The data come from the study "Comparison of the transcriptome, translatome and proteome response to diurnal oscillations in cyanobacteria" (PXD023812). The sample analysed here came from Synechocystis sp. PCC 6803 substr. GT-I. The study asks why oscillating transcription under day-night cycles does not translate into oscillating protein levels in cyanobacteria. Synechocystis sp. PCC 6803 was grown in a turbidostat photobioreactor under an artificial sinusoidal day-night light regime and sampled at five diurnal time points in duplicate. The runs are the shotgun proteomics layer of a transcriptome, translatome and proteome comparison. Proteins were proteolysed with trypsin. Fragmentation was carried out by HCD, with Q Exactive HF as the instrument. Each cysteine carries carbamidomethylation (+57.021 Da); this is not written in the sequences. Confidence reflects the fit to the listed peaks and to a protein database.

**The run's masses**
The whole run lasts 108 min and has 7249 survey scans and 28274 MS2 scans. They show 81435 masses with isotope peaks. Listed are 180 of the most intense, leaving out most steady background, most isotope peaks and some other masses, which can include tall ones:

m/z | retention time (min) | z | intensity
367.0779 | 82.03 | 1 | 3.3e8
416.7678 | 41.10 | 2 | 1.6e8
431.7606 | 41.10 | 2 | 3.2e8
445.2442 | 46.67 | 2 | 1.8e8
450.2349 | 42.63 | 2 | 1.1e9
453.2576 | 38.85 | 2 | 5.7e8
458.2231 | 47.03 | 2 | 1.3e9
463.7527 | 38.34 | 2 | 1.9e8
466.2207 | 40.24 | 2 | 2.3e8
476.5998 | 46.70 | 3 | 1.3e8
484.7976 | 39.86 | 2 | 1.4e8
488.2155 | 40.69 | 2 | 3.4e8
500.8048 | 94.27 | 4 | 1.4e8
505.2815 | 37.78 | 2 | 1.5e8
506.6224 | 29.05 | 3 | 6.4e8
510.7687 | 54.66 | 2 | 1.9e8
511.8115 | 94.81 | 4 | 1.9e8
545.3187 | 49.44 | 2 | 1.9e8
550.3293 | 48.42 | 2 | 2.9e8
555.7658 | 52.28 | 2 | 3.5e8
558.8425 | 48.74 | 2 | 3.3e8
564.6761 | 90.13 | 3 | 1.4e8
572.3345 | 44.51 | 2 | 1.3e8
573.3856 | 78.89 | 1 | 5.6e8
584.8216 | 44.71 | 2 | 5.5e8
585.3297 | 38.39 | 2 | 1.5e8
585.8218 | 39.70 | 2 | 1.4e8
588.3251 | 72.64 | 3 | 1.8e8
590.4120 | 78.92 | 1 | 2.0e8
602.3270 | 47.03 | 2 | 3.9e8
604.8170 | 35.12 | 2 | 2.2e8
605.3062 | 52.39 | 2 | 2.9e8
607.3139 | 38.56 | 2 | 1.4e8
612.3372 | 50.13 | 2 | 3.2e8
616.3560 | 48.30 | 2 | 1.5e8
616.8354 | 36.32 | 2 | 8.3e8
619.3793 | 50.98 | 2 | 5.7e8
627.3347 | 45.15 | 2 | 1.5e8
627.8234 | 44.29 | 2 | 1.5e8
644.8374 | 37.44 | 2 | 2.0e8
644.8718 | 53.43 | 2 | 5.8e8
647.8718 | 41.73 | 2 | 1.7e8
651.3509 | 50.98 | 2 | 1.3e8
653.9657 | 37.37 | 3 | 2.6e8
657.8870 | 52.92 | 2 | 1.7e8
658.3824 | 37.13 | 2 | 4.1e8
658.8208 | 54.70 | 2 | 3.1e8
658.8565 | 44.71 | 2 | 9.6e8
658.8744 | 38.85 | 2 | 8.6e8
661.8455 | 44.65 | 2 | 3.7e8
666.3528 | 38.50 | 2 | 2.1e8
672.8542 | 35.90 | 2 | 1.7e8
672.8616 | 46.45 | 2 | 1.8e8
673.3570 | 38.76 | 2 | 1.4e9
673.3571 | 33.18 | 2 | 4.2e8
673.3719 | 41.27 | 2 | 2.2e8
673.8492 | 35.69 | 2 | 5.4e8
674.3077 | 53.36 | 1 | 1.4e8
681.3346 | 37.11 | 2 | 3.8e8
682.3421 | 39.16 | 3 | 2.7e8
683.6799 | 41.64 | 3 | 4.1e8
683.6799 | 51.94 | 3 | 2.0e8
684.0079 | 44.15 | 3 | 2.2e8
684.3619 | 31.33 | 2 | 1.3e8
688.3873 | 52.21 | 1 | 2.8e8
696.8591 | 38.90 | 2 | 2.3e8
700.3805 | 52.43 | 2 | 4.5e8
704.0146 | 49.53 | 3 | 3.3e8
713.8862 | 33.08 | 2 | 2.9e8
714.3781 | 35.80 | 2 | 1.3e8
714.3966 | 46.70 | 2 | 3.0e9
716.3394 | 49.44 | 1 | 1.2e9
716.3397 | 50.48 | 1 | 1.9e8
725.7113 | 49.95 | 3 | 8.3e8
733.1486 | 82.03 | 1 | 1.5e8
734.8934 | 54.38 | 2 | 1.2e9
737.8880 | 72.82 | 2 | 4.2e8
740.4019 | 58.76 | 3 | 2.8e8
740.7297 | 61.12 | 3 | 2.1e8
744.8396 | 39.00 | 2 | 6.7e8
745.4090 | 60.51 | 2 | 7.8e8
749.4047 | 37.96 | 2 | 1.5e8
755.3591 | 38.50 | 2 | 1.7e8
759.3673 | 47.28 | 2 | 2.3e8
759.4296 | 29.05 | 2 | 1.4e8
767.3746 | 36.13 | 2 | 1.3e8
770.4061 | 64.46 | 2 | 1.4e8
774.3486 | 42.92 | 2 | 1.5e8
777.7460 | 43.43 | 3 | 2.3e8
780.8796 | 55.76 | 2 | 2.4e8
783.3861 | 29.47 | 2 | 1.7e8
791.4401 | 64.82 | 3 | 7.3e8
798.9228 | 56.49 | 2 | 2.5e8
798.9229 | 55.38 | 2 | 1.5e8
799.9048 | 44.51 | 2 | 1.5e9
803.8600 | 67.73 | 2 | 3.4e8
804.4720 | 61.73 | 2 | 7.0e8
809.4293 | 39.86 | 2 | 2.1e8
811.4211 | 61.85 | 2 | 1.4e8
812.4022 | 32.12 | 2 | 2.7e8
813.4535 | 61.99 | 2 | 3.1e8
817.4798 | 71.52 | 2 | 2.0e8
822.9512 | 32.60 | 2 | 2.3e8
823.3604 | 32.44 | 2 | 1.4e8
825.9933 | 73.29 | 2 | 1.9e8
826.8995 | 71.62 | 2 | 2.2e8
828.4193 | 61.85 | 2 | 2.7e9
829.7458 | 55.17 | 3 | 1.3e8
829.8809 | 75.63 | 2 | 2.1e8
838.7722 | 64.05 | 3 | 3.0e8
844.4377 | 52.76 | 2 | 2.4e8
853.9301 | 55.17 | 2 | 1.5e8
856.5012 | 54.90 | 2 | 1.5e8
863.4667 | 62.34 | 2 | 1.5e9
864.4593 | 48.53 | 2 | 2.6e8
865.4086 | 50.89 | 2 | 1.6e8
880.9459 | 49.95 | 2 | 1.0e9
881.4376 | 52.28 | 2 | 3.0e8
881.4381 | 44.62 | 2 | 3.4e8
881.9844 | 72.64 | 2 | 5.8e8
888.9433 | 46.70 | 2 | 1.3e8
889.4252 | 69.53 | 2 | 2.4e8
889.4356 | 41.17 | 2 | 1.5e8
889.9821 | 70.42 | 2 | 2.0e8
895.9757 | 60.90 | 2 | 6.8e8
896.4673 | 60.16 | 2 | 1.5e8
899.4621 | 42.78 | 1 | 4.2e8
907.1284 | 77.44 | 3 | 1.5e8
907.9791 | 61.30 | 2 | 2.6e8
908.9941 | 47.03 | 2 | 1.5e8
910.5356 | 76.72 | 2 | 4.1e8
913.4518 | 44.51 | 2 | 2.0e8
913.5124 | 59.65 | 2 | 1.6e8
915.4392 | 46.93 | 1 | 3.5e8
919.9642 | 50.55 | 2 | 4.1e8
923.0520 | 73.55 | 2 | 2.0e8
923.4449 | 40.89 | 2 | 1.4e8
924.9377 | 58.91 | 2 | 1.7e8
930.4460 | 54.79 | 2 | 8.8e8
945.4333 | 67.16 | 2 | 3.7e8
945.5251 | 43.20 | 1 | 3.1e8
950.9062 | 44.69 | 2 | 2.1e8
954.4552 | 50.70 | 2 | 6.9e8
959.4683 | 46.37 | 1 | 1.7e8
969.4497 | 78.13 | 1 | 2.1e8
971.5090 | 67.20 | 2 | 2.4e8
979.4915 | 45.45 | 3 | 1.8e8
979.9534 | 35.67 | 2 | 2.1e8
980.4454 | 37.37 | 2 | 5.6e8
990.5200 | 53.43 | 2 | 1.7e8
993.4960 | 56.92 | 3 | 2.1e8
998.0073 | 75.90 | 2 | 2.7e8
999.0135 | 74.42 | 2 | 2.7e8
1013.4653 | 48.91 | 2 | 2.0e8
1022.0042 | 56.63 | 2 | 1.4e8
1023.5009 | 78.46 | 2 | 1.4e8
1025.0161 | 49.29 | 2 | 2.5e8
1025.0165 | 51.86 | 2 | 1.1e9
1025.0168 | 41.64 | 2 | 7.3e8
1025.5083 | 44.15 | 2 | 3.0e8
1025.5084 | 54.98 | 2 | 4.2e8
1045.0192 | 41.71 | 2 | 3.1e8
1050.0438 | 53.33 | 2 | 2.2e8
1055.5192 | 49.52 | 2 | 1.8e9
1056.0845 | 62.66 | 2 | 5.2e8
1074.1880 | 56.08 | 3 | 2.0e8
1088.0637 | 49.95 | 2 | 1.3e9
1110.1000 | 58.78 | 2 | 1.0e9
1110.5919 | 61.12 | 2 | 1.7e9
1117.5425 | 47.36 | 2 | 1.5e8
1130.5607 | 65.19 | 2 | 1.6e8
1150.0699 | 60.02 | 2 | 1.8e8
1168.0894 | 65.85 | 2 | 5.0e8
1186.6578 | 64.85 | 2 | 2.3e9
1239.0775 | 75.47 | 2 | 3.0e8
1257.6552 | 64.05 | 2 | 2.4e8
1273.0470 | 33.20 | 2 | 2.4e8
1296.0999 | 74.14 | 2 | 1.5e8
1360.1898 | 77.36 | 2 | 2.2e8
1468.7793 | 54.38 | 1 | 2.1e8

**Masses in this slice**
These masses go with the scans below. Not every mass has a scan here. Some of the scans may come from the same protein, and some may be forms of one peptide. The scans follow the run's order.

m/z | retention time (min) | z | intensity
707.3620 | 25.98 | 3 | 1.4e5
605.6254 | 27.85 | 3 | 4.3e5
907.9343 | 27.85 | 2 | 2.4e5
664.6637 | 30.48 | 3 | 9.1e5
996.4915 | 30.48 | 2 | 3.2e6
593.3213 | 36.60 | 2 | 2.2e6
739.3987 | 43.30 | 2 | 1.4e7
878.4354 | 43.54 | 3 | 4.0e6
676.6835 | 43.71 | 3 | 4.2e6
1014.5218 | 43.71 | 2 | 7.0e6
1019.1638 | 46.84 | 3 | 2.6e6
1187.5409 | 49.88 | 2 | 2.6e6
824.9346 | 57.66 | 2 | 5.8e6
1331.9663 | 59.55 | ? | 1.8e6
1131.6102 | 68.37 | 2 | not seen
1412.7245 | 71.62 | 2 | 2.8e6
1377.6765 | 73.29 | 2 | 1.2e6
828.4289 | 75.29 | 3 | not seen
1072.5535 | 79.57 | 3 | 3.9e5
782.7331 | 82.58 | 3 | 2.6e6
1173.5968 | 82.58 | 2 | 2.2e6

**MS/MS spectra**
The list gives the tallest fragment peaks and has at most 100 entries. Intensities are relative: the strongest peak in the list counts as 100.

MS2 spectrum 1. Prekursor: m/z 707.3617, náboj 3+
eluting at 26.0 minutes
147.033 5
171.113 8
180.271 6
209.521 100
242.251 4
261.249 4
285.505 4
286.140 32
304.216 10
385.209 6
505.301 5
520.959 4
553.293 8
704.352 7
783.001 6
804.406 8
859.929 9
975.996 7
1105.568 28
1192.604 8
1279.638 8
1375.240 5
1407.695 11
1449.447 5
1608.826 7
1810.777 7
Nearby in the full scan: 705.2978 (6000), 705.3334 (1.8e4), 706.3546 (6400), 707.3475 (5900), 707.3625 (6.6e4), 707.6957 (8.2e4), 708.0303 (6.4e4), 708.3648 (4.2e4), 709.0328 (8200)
Likeliest peptide: VADVQTVGASSPTTDSVTEKK (prob. 90%)
Fragment assignments:
b2+ 171.113
b3+ 286.140
b4+ 385.209
y4+ 505.301
y10++ 553.293
y14++ 704.352
y16++ 804.406
y17-NH3++ 859.929
y10+ 1105.568
y11+ 1192.604
y12+ 1279.638
y14+ 1407.695

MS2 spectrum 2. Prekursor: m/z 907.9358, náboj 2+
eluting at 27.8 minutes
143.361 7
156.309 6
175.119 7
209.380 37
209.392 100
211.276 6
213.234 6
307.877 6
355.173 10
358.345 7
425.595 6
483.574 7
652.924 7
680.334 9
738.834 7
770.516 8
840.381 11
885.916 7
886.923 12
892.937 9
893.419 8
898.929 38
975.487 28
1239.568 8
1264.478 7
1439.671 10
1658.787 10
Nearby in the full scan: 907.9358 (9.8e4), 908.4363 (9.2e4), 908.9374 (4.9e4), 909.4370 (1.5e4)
Likeliest peptide: (pyro)-QSRPSTAEAAEQISSNR (prob. 90%)
Fragment assignments:
y1+ 175.119
b3+ 355.173
b8+ 840.381
b9-H2O+ 893.419
prec-H2O++ 898.929
y9+ 975.487
b12+ 1239.568
b14+ 1439.671

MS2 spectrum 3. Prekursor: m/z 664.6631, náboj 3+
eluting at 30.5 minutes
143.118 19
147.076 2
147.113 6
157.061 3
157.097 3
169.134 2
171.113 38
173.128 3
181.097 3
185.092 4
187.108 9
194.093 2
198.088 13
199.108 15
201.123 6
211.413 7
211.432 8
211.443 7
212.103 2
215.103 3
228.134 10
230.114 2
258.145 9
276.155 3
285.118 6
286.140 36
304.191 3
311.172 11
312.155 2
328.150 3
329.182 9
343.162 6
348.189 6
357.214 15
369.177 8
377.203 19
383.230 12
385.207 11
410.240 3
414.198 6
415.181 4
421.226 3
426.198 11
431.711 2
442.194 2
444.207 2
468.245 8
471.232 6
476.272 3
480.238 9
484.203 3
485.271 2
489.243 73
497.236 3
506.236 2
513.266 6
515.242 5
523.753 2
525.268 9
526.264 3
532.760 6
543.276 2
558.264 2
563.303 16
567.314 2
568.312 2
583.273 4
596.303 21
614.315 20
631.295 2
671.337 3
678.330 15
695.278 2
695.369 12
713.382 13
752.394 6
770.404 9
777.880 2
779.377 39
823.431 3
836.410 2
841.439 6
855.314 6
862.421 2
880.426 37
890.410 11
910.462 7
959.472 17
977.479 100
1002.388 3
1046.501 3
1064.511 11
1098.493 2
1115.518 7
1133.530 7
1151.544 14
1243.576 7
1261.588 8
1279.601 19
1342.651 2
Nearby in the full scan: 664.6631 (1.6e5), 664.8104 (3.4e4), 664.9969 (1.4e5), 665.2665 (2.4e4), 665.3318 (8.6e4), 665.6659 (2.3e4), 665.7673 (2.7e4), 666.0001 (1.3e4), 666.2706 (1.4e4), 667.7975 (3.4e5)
Against scan 1, the neutral mass is about 128.10 Da lighter. Shared peaks include scan 1's b2+, b3+ and b4+. Moved by the same mass, divided by the ion's charge: scan 1's y4+ to 377.203 (y3+ here), y10+ to 977.479 (y9+ here), y10++ to 489.243 (y9++ here), y11+ to 1064.511 (y10+ here), y12+ to 1151.544 (y11+ here).
Likeliest peptide: VADVQTVGASSPTTDSVTEK (prob. 99%)
Fragment assignments:
a2+ 143.118
y1+ 147.113
VG internal 157.097
b2+ 171.113
TV-CO internal 173.128
PT-H2O internal 181.097
SP internal 185.092
SV internal 187.108
PT internal 199.108
TV internal 201.123
QT-H2O internal 212.103
DV internal 215.103
VQ internal 228.134
QT internal 230.114
a3+ 258.145
y2+ 276.155
b3+ 286.140
VQT-H2O internal 311.172
VQT internal 329.182
DVQ internal 343.162
a4+ 357.214
y3+ 377.203
b4+ 385.207
ADVQ internal 414.198
PTTD internal 415.181
y8-H2O++ 431.711
DVQT internal 444.207
y4+ 476.272
y9-H2O++ 480.238
a5+ 485.271
y9++ 489.243
b5+ 513.266
y10-H2O++ 523.753
y10++ 532.760
y5+ 563.303
b6-H2O+ 596.303
b6+ 614.315
y13-H2O++ 631.295
y6+ 678.330
b7-H2O+ 695.369
b7+ 713.382
b8-H2O+ 752.394
b8+ 770.404
y7+ 779.377
b9-H2O+ 823.431
b9+ 841.439
y8-H2O+ 862.421
y8+ 880.426
b10-H2O+ 910.462
y9-H2O+ 959.472
y9+ 977.479
y10-H2O+ 1046.501
y10+ 1064.511
y11-H2O+ 1133.530
y11+ 1151.544
y13-H2O+ 1261.588
y13+ 1279.601

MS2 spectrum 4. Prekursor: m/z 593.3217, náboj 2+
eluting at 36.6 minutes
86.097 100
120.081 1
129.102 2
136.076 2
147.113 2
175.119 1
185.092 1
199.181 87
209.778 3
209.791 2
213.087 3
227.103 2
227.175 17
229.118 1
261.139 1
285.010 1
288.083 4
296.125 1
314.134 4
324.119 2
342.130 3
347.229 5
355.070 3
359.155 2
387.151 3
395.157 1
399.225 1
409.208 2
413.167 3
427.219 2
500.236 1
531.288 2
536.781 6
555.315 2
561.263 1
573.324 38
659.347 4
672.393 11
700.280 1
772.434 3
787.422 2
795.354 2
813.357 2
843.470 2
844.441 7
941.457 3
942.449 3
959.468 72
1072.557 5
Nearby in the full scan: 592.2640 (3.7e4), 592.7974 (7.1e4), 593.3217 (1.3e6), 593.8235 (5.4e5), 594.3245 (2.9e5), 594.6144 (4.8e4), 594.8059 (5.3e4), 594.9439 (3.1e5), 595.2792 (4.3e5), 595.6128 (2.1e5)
Likeliest peptide: IIN(deam)GDVPESLK (prob. 99%)
Fragment assignments:
imm. L/I 86.097
y1-H2O+ 129.102
y1+ 147.113
a2+ 199.181
PE internal 227.103
b2+ 227.175
IN(deam) internal 229.118
N(deam)GD internal 288.083
PES-H2O internal 296.125
PES internal 314.134
y3+ 347.229
N(deam)GDV internal 387.151
b4+ 399.225
PESL internal 427.219
y10++ 536.781
y5-H2O+ 555.315
y5+ 573.324
y6+ 672.393
y7+ 787.422
y8+ 844.441
y9-H2O+ 941.457
y9-NH3+ 942.449
y9+ 959.468
y10+ 1072.557

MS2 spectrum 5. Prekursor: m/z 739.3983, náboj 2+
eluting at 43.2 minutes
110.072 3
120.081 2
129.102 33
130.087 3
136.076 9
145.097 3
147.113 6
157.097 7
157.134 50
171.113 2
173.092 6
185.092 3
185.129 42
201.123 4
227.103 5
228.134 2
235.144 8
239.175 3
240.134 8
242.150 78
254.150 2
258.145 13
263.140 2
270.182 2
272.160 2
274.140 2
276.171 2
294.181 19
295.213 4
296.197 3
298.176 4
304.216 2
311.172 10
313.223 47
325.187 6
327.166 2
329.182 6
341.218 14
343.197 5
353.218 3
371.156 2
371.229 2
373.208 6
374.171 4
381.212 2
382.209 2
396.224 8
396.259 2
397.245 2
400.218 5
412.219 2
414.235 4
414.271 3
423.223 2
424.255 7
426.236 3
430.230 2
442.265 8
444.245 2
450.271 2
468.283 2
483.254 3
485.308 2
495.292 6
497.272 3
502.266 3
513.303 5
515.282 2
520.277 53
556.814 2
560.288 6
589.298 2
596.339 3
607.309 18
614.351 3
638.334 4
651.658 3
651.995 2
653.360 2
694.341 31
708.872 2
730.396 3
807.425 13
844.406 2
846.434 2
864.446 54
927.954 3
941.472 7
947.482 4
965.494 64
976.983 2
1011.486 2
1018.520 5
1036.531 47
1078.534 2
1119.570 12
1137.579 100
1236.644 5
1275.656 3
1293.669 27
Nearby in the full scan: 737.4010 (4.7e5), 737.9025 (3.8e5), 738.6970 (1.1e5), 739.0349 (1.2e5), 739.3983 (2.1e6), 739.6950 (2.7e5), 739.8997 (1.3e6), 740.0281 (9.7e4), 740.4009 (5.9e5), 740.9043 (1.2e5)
Likeliest peptide: ALGVTATGLSSPEFK (prob. 99%)
Fragment assignments:
imm. F 120.081
y1-H2O+ 129.102
y1-NH3+ 130.087
TA-CO internal 145.097
y1+ 147.113
GV internal 157.097
a2+ 157.134
LG internal 171.113
TA internal 173.092
SP internal 185.092
b2+ 185.129
VT internal 201.123
PE internal 227.103
GVT-H2O internal 240.134
b3+ 242.150
VTA-H2O internal 254.150
GVT internal 258.145
LGV internal 270.182
VTA internal 272.160
TAT internal 274.140
y2-H2O+ 276.171
y2+ 294.181
a4+ 313.223
GVTA internal 329.182
b4+ 341.218
ATGL internal 343.197
LGVT internal 371.229
VTAT internal 373.208
PEF internal 374.171
a5+ 414.271
y3+ 423.223
b5-H2O+ 424.255
b5+ 442.265
y9++ 483.254
a6+ 485.308
b6-H2O+ 495.292
y4-H2O+ 502.266
b6+ 513.303
y4+ 520.277
y11-H2O++ 560.288
y5-H2O+ 589.298
b7-H2O+ 596.339
y5+ 607.309
b7+ 614.351
y13-H2O++ 638.334
b8-H2O+ 653.360
y6+ 694.341
prec-H2O++ 730.396
y7+ 807.425
y8-H2O+ 846.434
y8+ 864.446
y9-H2O+ 947.482
y9+ 965.494
y10-H2O+ 1018.520
y10+ 1036.531
y11-H2O+ 1119.570
y11+ 1137.579
y12+ 1236.644
y13-H2O+ 1275.656
y13+ 1293.669

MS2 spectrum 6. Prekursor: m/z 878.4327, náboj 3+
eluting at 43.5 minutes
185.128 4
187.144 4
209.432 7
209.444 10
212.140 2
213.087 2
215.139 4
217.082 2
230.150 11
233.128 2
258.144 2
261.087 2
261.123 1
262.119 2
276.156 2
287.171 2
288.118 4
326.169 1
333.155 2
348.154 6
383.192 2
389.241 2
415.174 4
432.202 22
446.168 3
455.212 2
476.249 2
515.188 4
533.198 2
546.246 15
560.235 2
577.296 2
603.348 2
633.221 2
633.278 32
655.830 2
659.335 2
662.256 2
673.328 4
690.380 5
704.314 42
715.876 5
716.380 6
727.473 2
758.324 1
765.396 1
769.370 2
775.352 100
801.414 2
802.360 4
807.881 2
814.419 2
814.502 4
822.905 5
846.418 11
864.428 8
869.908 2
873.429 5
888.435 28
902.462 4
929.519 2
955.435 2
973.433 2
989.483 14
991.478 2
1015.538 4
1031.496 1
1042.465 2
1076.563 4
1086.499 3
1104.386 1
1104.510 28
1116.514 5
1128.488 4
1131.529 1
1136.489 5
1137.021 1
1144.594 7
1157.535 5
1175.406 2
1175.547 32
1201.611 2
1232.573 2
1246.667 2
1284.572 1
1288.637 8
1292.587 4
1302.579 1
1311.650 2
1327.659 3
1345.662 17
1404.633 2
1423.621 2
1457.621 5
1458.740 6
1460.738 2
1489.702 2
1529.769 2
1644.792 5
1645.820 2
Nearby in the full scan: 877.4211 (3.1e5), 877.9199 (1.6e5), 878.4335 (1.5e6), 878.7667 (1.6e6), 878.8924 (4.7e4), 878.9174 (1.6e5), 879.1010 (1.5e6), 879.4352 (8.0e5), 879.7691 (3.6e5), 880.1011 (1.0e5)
Likeliest peptide: ITKPYSPDLEGSGIADTIAASNPCR (prob. 99%)
Fragment assignments:
IA internal 185.128
a2+ 187.144
TK-H2O internal 212.140
PD internal 213.087
b2+ 215.139
DT internal 217.082
TK internal 230.150
PY-CO internal 233.128
SGI internal 258.144
PY internal 261.123
ADT internal 288.118
PDL internal 326.169
PYS internal 348.154
y3-NH3+ 415.174
y3+ 432.202
PDLE internal 455.212
KPYS internal 476.249
y4+ 546.246
PYSPD internal 560.235
b5+ 603.348
y5+ 633.278
b13++ 673.328
b6+ 690.380
y6+ 704.314
y7-NH3+ 758.324
b15++ 765.396
y7+ 775.352
b16++ 822.905
b17-H2O++ 864.428
b17++ 873.429
y8+ 888.435
b8+ 902.462
y9+ 989.483
b9+ 1015.538
y10-H2O+ 1086.499
y10+ 1104.510
y22-H2O++ 1137.021
b10+ 1144.594
y11-H2O+ 1157.535
y11+ 1175.547
b11+ 1201.611
b12+ 1288.637
b13-H2O+ 1327.659
b13+ 1345.662
b14+ 1458.740
y15+ 1489.702
b15+ 1529.769

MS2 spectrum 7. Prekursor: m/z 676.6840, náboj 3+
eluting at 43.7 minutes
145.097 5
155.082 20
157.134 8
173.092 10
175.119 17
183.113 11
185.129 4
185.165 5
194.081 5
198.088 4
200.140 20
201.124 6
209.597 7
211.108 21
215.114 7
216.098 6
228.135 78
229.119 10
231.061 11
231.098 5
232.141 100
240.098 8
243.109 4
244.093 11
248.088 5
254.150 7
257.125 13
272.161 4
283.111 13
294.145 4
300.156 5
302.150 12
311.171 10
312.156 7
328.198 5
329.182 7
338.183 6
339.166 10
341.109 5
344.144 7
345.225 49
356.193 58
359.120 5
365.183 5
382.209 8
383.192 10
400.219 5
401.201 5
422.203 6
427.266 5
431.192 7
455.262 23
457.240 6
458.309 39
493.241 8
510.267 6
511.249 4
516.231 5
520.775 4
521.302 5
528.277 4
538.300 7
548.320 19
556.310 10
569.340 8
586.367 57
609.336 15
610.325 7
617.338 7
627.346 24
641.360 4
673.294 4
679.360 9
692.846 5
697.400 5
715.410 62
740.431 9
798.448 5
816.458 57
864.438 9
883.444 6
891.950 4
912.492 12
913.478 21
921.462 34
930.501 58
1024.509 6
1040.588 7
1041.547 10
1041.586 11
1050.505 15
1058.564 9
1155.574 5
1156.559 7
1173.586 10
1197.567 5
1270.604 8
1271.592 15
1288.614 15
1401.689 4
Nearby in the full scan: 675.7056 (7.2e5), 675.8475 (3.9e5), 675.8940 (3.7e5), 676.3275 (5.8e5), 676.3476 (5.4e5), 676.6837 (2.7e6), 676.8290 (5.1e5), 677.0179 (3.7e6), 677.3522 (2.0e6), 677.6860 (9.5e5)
Likeliest peptide: VQQVTALDDQNTEQLLGR (prob. 99%)
Fragment assignments:
TA-CO internal 145.097
TA-H2O internal 155.082
AL-CO internal 157.134
TA internal 173.092
y1+ 175.119
VT-H2O internal 183.113
AL internal 185.129
NT-H2O internal 198.088
a2+ 200.140
VT internal 201.124
b2-NH3+ 211.108
y2-NH3+ 215.114
NT internal 216.098
b2+ 228.135
LD internal 229.119
DD internal 231.061
TE internal 231.098
y2+ 232.141
QN internal 243.109
DQ internal 244.093
VTA-H2O internal 254.150
QQ internal 257.125
VTA internal 272.161
ALD internal 300.156
QVT-H2O internal 311.171
a3+ 328.198
QVT internal 329.182
b3-H2O+ 338.183
b3-NH3+ 339.166
LDD internal 344.144
y3+ 345.225
b3+ 356.193
DDQ internal 359.120
y7-NH3++ 400.219
TALD internal 401.201
a4+ 427.266
b4+ 455.262
y8-NH3++ 457.240
y4+ 458.309
y9-H2O++ 520.775
b5-H2O+ 538.300
b5+ 556.310
y5-NH3+ 569.340
y5+ 586.367
b6-H2O+ 609.336
b6-NH3+ 610.325
b6+ 627.346
y12-NH3++ 692.846
y6-H2O+ 697.400
y6+ 715.410
b7+ 740.431
y7-H2O+ 798.448
y7+ 816.458
y16-H2O++ 891.950
y8-H2O+ 912.492
y8-NH3+ 913.478
y8+ 930.501
y9+ 1058.564
y10-H2O+ 1155.574
y10-NH3+ 1156.559
y10+ 1173.586
y11-H2O+ 1270.604
y11-NH3+ 1271.592
y11+ 1288.614
y12+ 1401.689

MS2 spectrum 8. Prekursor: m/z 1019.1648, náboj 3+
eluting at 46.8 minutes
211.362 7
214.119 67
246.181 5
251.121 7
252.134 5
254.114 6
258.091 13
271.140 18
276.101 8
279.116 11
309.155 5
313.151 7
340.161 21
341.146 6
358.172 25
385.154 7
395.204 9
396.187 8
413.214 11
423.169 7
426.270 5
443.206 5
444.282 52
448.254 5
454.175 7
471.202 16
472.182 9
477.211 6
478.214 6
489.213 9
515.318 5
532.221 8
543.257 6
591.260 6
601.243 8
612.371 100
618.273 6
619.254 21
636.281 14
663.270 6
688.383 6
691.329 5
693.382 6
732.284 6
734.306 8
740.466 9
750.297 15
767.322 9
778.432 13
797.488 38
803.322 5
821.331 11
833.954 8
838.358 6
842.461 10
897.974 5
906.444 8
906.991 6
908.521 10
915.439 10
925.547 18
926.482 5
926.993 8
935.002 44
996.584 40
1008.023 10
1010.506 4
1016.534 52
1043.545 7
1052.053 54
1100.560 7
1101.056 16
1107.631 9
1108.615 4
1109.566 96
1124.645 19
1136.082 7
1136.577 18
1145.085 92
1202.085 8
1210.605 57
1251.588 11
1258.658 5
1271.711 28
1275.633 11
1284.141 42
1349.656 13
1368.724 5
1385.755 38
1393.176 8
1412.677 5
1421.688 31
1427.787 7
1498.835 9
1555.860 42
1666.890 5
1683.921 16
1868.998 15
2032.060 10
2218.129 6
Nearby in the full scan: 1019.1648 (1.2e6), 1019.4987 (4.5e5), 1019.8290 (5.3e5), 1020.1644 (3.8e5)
Likeliest peptide: NVGSMFMAN(deam)AYGQQGLNFQAQGKPAPTVK (prob. 99%)
Fragment assignments:
b2+ 214.119
y2+ 246.181
MF-CO internal 251.121
b3-NH3+ 254.114
GSM-H2O internal 258.091
b3+ 271.140
GSM internal 276.101
MF internal 279.116
b4-H2O+ 340.161
b4-NH3+ 341.146
b4+ 358.172
QGLN internal 413.214
GSMF internal 423.169
y4-H2O+ 426.270
y4+ 444.282
b5-H2O+ 471.202
b5-NH3+ 472.182
YGQQ internal 477.211
b5+ 489.213
y5+ 515.318
y6+ 612.371
b6-H2O+ 618.273
b6-NH3+ 619.254
b6+ 636.281
y13++ 693.382
y7+ 740.466
b7-NH3+ 750.297
b7+ 767.322
y15++ 778.432
y8+ 797.488
b8-NH3+ 821.331
y16-NH3++ 833.954
b8+ 838.358
y16++ 842.461
y17-NH3++ 897.974
y9-NH3+ 908.521
y9+ 925.547
y18-NH3++ 926.482
y18++ 935.002
y10+ 996.584
y19-NH3++ 1008.023
y19++ 1016.534
y20-NH3++ 1043.545
y20++ 1052.053
y21-H2O++ 1100.560
y21-NH3++ 1101.056
y21++ 1109.566
y11+ 1124.645
y22-H2O++ 1136.082
y22-NH3++ 1136.577
y22++ 1145.085
y23-NH3++ 1202.085
y23++ 1210.605
y12+ 1271.711
y24-NH3++ 1275.633
y24++ 1284.141
y25++ 1349.656
y13-NH3+ 1368.724
y13+ 1385.755
y26++ 1393.176
y27-H2O++ 1412.677
y27++ 1421.688
y14+ 1498.835
y15+ 1555.860
y16-NH3+ 1666.890
y16+ 1683.921
y18+ 1868.998
y19+ 2032.060
y21+ 2218.129

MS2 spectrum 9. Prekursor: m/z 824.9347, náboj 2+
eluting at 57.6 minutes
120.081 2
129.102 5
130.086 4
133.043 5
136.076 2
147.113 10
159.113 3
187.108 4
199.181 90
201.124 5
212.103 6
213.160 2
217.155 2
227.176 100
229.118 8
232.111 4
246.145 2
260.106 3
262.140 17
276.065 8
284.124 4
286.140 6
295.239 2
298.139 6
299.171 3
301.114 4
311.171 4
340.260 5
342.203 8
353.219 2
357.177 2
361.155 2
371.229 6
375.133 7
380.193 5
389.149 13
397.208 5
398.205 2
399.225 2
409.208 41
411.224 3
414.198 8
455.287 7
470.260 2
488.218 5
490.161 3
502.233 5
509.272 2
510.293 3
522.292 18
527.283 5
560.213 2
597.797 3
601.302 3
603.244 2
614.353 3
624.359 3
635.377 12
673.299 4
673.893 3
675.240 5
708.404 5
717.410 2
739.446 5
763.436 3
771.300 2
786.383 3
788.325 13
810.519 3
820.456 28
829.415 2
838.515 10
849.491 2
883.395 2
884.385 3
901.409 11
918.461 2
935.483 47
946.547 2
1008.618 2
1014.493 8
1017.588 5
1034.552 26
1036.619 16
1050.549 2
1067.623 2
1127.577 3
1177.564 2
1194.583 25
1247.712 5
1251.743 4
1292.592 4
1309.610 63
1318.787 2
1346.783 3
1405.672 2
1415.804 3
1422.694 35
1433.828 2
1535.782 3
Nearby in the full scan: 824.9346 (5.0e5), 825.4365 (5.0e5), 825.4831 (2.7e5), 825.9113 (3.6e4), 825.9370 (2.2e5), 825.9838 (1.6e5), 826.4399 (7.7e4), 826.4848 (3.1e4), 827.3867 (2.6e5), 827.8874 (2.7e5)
Likeliest peptide: ILIDCVDGQLIFDK (prob. 99%)
Fragment assignments:
imm. F 120.081
y1-H2O+ 129.102
y1-NH3+ 130.086
imm. C(cam) 133.043
y1+ 147.113
a2+ 199.181
ID-CO internal 201.124
b2+ 227.176
ID internal 229.118
CV-CO internal 232.111
CV internal 260.106
y2+ 262.140
DC internal 276.065
GQL internal 299.171
DGQ internal 301.114
b3+ 340.260
LID internal 342.203
DCV internal 375.133
IDC internal 389.149
y3+ 409.208
DGQL internal 414.198
b4+ 455.287
IDCV internal 488.218
DCVD internal 490.161
LIDC internal 502.233
y9-NH3++ 509.272
y4+ 522.292
y10++ 597.797
y5+ 635.377
y6+ 763.436
y7+ 820.456
b7+ 829.415
y8-NH3+ 918.461
y8+ 935.483
b9+ 1014.493
y9+ 1034.552
b10+ 1127.577
y10-NH3+ 1177.564
y10+ 1194.583
y11-NH3+ 1292.592
y11+ 1309.610
y12-NH3+ 1405.672
y12+ 1422.694
y13+ 1535.782

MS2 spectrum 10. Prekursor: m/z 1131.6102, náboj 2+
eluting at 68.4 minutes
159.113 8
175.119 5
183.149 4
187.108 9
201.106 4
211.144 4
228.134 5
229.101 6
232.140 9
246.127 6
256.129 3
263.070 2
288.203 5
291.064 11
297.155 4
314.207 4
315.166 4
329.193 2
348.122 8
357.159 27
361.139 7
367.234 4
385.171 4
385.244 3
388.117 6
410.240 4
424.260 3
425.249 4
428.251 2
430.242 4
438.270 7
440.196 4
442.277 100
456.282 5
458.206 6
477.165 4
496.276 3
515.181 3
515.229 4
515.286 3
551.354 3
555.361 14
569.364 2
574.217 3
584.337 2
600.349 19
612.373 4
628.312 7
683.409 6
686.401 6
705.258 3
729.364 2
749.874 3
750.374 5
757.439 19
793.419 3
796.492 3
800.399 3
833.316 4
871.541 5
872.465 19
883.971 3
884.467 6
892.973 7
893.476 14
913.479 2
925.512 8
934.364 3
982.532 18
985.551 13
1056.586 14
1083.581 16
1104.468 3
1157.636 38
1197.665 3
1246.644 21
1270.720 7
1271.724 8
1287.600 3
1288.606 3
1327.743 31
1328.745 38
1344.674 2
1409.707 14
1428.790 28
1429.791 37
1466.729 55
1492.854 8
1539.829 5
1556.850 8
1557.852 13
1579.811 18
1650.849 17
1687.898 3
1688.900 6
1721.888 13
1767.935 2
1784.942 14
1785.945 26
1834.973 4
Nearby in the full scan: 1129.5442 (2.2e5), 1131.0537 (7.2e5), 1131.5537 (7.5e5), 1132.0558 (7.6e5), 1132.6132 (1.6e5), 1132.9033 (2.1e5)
Likeliest peptide: VQSLLAALGYYTGPIDGITGPR (prob. 99%)
Fragment assignments:
y1+ 175.119
b2+ 228.134
TGP internal 256.129
b3-H2O+ 297.155
SLL internal 314.207
b3+ 315.166
y3+ 329.193
SLLA internal 385.244
b4-H2O+ 410.240
b4+ 428.251
y4+ 430.242
PIDGI internal 496.276
y6+ 600.349
b6+ 612.373
b7+ 683.409
b8+ 796.492
y9+ 925.512
y10+ 982.532
y11+ 1083.581
y12+ 1246.644
y13+ 1409.707
y14+ 1466.729
y15+ 1579.811
y16+ 1650.849
y17+ 1721.888
y18+ 1834.973

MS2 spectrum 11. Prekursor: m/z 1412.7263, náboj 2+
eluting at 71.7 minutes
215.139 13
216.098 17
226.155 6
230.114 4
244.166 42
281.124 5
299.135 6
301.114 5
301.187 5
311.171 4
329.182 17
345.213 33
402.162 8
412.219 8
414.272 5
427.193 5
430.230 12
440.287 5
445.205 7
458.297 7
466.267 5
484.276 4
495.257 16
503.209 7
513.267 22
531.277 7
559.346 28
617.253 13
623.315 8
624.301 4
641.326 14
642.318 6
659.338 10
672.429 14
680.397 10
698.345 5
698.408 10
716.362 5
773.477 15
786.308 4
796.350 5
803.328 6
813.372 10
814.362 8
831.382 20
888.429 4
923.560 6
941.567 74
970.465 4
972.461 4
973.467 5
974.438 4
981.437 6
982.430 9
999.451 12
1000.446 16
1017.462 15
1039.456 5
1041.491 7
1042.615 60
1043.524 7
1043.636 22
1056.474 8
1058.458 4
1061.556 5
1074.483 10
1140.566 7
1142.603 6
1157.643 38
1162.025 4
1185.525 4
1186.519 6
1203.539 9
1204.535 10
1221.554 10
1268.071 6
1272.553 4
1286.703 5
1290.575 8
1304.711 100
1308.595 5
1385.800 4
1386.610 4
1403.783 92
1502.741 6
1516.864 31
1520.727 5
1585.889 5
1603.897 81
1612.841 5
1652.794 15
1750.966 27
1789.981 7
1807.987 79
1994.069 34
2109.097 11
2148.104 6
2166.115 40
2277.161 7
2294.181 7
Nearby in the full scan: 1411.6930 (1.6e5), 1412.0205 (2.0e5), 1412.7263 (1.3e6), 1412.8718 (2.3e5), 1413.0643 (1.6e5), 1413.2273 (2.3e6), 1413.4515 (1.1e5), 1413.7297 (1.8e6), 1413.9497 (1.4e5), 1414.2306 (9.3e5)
Likeliest peptide: TINTTQGDWGFSIVFDTPATLTLTPK (prob. 99%)
Fragment assignments:
b2+ 215.139
NT internal 216.098
y2-H2O+ 226.155
TQ internal 230.114
y2+ 244.166
QGD internal 301.114
a3+ 301.187
b3-H2O+ 311.171
b3+ 329.182
y3+ 345.213
TQGD internal 402.162
b4-H2O+ 412.219
b4+ 430.230
y4-H2O+ 440.287
NTTQ internal 445.205
y4+ 458.297
PATLT internal 484.276
b5-H2O+ 513.267
b5+ 531.277
y5+ 559.346
b6-H2O+ 641.326
b6+ 659.338
y6+ 672.429
b7-H2O+ 698.345
b7+ 716.362
y7+ 773.477
b8-H2O+ 813.372
b8-NH3+ 814.362
b8+ 831.382
y9-H2O+ 923.560
y9+ 941.567
b9-H2O+ 999.451
b9-NH3+ 1000.446
b9+ 1017.462
y10+ 1042.615
b10-H2O+ 1056.474
b10+ 1074.483
y11+ 1157.643
b11-H2O+ 1203.539
b11-NH3+ 1204.535
b11+ 1221.554
y12-H2O+ 1286.703
b12-H2O+ 1290.575
y12+ 1304.711
b12+ 1308.595
y13+ 1403.783
b14-H2O+ 1502.741
y14+ 1516.864
b14+ 1520.727
y15-H2O+ 1585.889
y15+ 1603.897
y16+ 1750.966
y17-H2O+ 1789.981
y17+ 1807.987
y18+ 1994.069
y19+ 2109.097
y20-H2O+ 2148.104
y20+ 2166.115
y21-NH3+ 2277.161
y21+ 2294.181

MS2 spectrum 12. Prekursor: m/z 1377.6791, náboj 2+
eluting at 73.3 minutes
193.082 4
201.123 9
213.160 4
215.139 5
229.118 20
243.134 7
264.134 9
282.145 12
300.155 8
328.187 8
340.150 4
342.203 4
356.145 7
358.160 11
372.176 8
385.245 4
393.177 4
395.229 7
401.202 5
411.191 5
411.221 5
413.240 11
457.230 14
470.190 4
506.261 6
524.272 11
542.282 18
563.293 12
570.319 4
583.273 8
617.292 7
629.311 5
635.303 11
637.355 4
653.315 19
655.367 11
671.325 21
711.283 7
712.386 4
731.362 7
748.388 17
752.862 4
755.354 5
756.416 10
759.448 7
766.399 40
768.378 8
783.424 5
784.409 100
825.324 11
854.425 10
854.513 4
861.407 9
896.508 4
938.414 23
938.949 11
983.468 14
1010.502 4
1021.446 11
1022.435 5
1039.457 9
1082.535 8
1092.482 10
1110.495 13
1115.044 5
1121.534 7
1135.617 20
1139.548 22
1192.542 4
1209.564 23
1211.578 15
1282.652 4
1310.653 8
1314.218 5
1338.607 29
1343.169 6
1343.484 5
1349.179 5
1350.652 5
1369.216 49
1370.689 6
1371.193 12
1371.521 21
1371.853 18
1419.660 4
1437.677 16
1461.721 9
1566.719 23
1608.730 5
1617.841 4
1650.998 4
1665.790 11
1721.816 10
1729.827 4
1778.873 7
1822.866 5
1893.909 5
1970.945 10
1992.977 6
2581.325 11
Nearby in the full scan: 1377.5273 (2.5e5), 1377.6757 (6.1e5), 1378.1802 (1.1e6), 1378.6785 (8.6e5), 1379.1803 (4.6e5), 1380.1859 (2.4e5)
Likeliest peptide: EIEPTTLPEEPEENITAVEVEVLSS (prob. 99%)
Fragment assignments:
y2+ 193.082
a2+ 215.139
b2+ 243.134
PTT-H2O internal 282.145
PTT internal 300.155
VEV internal 328.187
EVE-H2O internal 340.150
EVL internal 342.203
PEE internal 356.145
EVE internal 358.160
b3+ 372.176
ITAV internal 385.245
TAVE internal 401.202
PTTL internal 413.240
VEVE internal 457.230
PEEN internal 470.190
PEENI internal 583.273
b6-H2O+ 653.315
b6+ 671.325
PEEPEE internal 711.283
a7+ 756.416
b7-H2O+ 766.399
b7+ 784.409
b9+ 1010.502
b10-H2O+ 1121.534
b10+ 1139.548
b14+ 1608.730
b15+ 1721.816
b16+ 1822.866
b17+ 1893.909
y18+ 1970.945
b18+ 1992.977
Looks chimeric with: ELQDIIAILGLDELSEEDRLTVDR, charge 2, m/z 1378.22; its peaks: b6+ 712.386, y6+ 759.448, b7+ 783.424, b8+ 896.508, y12+ 1461.721, b23+ 2581.325

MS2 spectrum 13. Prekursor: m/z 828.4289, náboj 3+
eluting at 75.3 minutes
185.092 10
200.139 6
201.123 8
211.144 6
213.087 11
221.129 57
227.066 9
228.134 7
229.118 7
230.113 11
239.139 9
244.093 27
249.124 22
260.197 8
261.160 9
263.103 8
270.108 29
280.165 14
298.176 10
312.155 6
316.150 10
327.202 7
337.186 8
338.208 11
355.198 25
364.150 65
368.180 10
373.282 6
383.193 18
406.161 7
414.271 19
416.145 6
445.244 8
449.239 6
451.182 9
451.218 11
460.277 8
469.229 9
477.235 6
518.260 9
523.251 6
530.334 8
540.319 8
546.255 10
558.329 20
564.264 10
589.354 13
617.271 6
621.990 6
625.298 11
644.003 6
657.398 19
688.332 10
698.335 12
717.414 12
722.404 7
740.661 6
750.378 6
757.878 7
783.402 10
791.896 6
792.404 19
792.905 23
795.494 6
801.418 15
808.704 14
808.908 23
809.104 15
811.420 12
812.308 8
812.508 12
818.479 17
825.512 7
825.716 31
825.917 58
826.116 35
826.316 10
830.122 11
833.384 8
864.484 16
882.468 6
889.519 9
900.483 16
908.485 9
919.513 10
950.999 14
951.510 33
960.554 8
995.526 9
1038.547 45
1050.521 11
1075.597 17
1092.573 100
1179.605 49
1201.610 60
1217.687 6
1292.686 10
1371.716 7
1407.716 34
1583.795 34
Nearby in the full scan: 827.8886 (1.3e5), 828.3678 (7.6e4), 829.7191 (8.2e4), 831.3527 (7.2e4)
Likeliest peptide: DQPSIFLVPDGIYSSFQSELIK (prob. 99%)
Fragment assignments:
b2-NH3+ 227.066
b2+ 244.093
y2+ 260.197
PDG internal 270.108
PSI-H2O internal 280.165
PSI internal 298.176
VPD internal 312.155
y3+ 373.282
PDGI internal 383.193
PSIF internal 445.244
IYSS internal 451.218
b5-H2O+ 523.251
PDGIY internal 546.255
PSIFL internal 558.329
y5+ 589.354
PSIFLV internal 657.398
b6+ 688.332
y6+ 717.414
b7-H2O+ 783.402
y14++ 792.404
y14++ 13C 792.905
b7+ 801.418
y7+ 864.484
b8-H2O+ 882.468
b8+ 900.483
y8+ 951.510
y9+ 1038.547
y10+ 1201.610
y12+ 1371.716
y14+ 1583.795

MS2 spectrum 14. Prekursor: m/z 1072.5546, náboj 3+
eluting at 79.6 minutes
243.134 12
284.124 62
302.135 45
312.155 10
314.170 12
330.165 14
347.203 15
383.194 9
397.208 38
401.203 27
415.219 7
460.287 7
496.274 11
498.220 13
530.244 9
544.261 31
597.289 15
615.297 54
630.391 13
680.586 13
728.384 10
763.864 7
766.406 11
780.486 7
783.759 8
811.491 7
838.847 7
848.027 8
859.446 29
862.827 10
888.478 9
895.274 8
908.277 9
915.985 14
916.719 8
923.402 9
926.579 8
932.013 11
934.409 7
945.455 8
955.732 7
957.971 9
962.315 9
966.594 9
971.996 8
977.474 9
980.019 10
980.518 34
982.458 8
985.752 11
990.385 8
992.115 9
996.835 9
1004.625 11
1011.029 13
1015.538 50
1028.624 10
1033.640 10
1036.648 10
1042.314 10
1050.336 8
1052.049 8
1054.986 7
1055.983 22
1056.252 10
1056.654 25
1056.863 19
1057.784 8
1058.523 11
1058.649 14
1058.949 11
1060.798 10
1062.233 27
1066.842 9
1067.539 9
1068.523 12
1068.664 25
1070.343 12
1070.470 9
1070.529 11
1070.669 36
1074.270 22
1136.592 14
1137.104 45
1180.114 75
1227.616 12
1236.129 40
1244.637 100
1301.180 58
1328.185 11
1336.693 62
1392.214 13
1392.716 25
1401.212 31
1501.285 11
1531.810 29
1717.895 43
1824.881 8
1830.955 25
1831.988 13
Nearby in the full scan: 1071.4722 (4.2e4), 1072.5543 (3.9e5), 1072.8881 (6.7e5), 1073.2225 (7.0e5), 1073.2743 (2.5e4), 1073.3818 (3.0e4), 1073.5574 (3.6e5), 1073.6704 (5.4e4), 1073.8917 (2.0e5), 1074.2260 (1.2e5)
Likeliest peptide: DVSLEAIESELAQIWQTSAQKEEGLIATR (prob. 99%)
Fragment assignments:
LE internal 243.134
b3-H2O+ 284.124
b3+ 302.135
SLE-H2O internal 312.155
LEA internal 314.170
SLE internal 330.165
y3+ 347.203
b4-H2O+ 397.208
SLEA internal 401.203
b4+ 415.219
y4+ 460.287
b5+ 544.261
b6-H2O+ 597.289
b6+ 615.297
y6+ 630.391
b7+ 728.384
y14++ 766.406
y15++ 859.446
y8+ 888.478
y16++ 915.985
y17++ 980.019
y18++ 1015.538
y20++ 1136.592
y21++ 1180.114
y22-NH3++ 1236.129
y22++ 1244.637
y23++ 1301.180
y24-NH3++ 1328.185
y24++ 1336.693
y25-H2O++ 1392.214
y25-NH3++ 1392.716
y25++ 1401.212
y27++ 1501.285
y14+ 1531.810
y15+ 1717.895
y16+ 1830.955

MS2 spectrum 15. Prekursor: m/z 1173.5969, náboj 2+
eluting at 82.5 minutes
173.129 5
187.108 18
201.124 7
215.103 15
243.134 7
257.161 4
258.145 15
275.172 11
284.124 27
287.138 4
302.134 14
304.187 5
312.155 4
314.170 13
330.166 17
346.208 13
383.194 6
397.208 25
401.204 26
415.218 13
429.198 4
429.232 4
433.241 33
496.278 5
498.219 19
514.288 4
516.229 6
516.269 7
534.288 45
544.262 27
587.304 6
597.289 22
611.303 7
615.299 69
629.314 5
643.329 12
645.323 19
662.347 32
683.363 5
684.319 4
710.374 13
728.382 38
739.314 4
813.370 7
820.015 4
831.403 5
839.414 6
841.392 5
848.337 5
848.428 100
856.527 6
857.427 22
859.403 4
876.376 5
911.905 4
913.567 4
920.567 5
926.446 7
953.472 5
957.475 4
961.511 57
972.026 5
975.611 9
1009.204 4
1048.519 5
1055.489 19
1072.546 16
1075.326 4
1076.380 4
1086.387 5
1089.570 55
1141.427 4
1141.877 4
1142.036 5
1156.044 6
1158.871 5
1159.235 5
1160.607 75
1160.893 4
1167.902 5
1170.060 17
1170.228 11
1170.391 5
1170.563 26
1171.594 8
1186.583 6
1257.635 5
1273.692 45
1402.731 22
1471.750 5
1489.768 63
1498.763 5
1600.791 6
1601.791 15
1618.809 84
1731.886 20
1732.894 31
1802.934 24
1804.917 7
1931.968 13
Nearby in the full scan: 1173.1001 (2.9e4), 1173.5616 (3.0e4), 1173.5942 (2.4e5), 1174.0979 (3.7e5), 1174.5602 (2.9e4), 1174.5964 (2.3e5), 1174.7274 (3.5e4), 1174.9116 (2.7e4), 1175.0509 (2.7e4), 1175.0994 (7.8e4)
Against scan 14, the neutral mass is about 869.46 Da lighter. Shared peaks include scan 14's b3+, b4+, b5+, b6+ and b7+. Moved by the same mass: that scan's y14+ to 662.347 (y6+ here), y15+ to 848.428 (y7+ here), y16+ to 961.511 (y8+ here).
Likeliest peptide: DVSLEAIESELAQIWQTSAQK (prob. 99%)
Fragment assignments:
SL-CO internal 173.129
a2+ 187.108
SL internal 201.124
b2+ 215.103
LE internal 243.134
y2-H2O+ 257.161
y2-NH3+ 258.145
y2+ 275.172
b3-H2O+ 284.124
b3+ 302.134
SLE-H2O internal 312.155
LEA internal 314.170
SLE internal 330.166
y3+ 346.208
b4-H2O+ 397.208
SLEA internal 401.204
b4+ 415.218
VSLE internal 429.232
y4+ 433.241
a5+ 516.269
y5+ 534.288
b5+ 544.262
a6+ 587.304
b6-H2O+ 597.289
b6+ 615.299
y6-NH3+ 645.323
y6+ 662.347
b7-H2O+ 710.374
b7+ 728.382
y7-NH3+ 831.403
b8-H2O+ 839.414
y7+ 848.428
b8+ 857.427
b9-H2O+ 926.446
y8+ 961.511
b10-H2O+ 1055.489
y9-NH3+ 1072.546
y9+ 1089.570
y10+ 1160.607
b11+ 1186.583
y11+ 1273.692
y12+ 1402.731
y13-H2O+ 1471.750
y13+ 1489.768
b14+ 1498.763
y14-H2O+ 1600.791
y14-NH3+ 1601.791
y14+ 1618.809
y15+ 1731.886
y15+ 13C 1732.894
y16+ 1802.934
y17+ 1931.968

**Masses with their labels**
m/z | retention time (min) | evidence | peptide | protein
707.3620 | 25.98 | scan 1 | VADVQTVGASSPTTDSVTEKK | ccmN
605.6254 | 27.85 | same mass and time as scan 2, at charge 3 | (pyro)-QSRPSTAEAAEQISSNR | ccmN
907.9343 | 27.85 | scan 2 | (pyro)-QSRPSTAEAAEQISSNR | ccmN
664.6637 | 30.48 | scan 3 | VADVQTVGASSPTTDSVTEK | ccmN
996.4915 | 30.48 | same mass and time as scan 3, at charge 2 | VADVQTVGASSPTTDSVTEK | ccmN
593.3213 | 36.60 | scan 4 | IIN(deam)GDVPESLK | clpB1
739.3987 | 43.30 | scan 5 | ALGVTATGLSSPEFK | opcA
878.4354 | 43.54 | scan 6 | ITKPYSPDLEGSGIADTIAASNPCR | opcA
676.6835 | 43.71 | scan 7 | VQQVTALDDQNTEQLLGR | opcA
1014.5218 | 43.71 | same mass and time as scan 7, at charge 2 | VQQVTALDDQNTEQLLGR | opcA
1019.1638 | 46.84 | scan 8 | NVGSMFMAN(deam)AYGQQGLNFQAQGKPAPTVK | Sll0588 protein (Q55862)
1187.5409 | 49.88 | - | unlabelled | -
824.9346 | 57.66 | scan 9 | ILIDCVDGQLIFDK | clpB1
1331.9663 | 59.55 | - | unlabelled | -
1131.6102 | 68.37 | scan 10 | VQSLLAALGYYTGPIDGITGPR | opcA
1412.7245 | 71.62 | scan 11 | TINTTQGDWGFSIVFDTPATLTLTPK | Sll0588 protein (Q55862)
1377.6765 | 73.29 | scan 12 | EIEPTTLPEEPEENITAVEVEVLSS | clpB1
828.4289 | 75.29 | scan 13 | DQPSIFLVPDGIYSSFQSELIK | Slr1073 protein (P72909)
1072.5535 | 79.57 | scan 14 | DVSLEAIESELAQIWQTSAQKEEGLIATR | opcA
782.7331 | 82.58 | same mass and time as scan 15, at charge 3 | DVSLEAIESELAQIWQTSAQK | opcA
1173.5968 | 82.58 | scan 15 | DVSLEAIESELAQIWQTSAQK | opcA

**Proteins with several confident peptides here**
- Scans 1, 2 and 3: 3 peptides of Carboxysome assembly protein CcmN (ccmN, P72757). These scans cover residues 116-136 and 174-190 of its 241 residues.
- Scans 4, 9 and 12: 3 peptides of Chaperone protein ClpB 1 (clpB1, P74459). These scans cover residues 225-235 and 860-898 of its 898 residues.
- Scans 5, 6, 7, 10, 14 and 15: 6 peptides of Putative OxPP cycle protein OpcA (opcA, P73720). These scans cover residues 35-63, 77-98, 109-123, 146-170 and 430-447 of its 475 residues.
- Scans 8 and 11: 2 peptides of Sll0588 protein (sll0588, Q55862). These scans cover residues 56-84 and 99-124 of its 153 residues.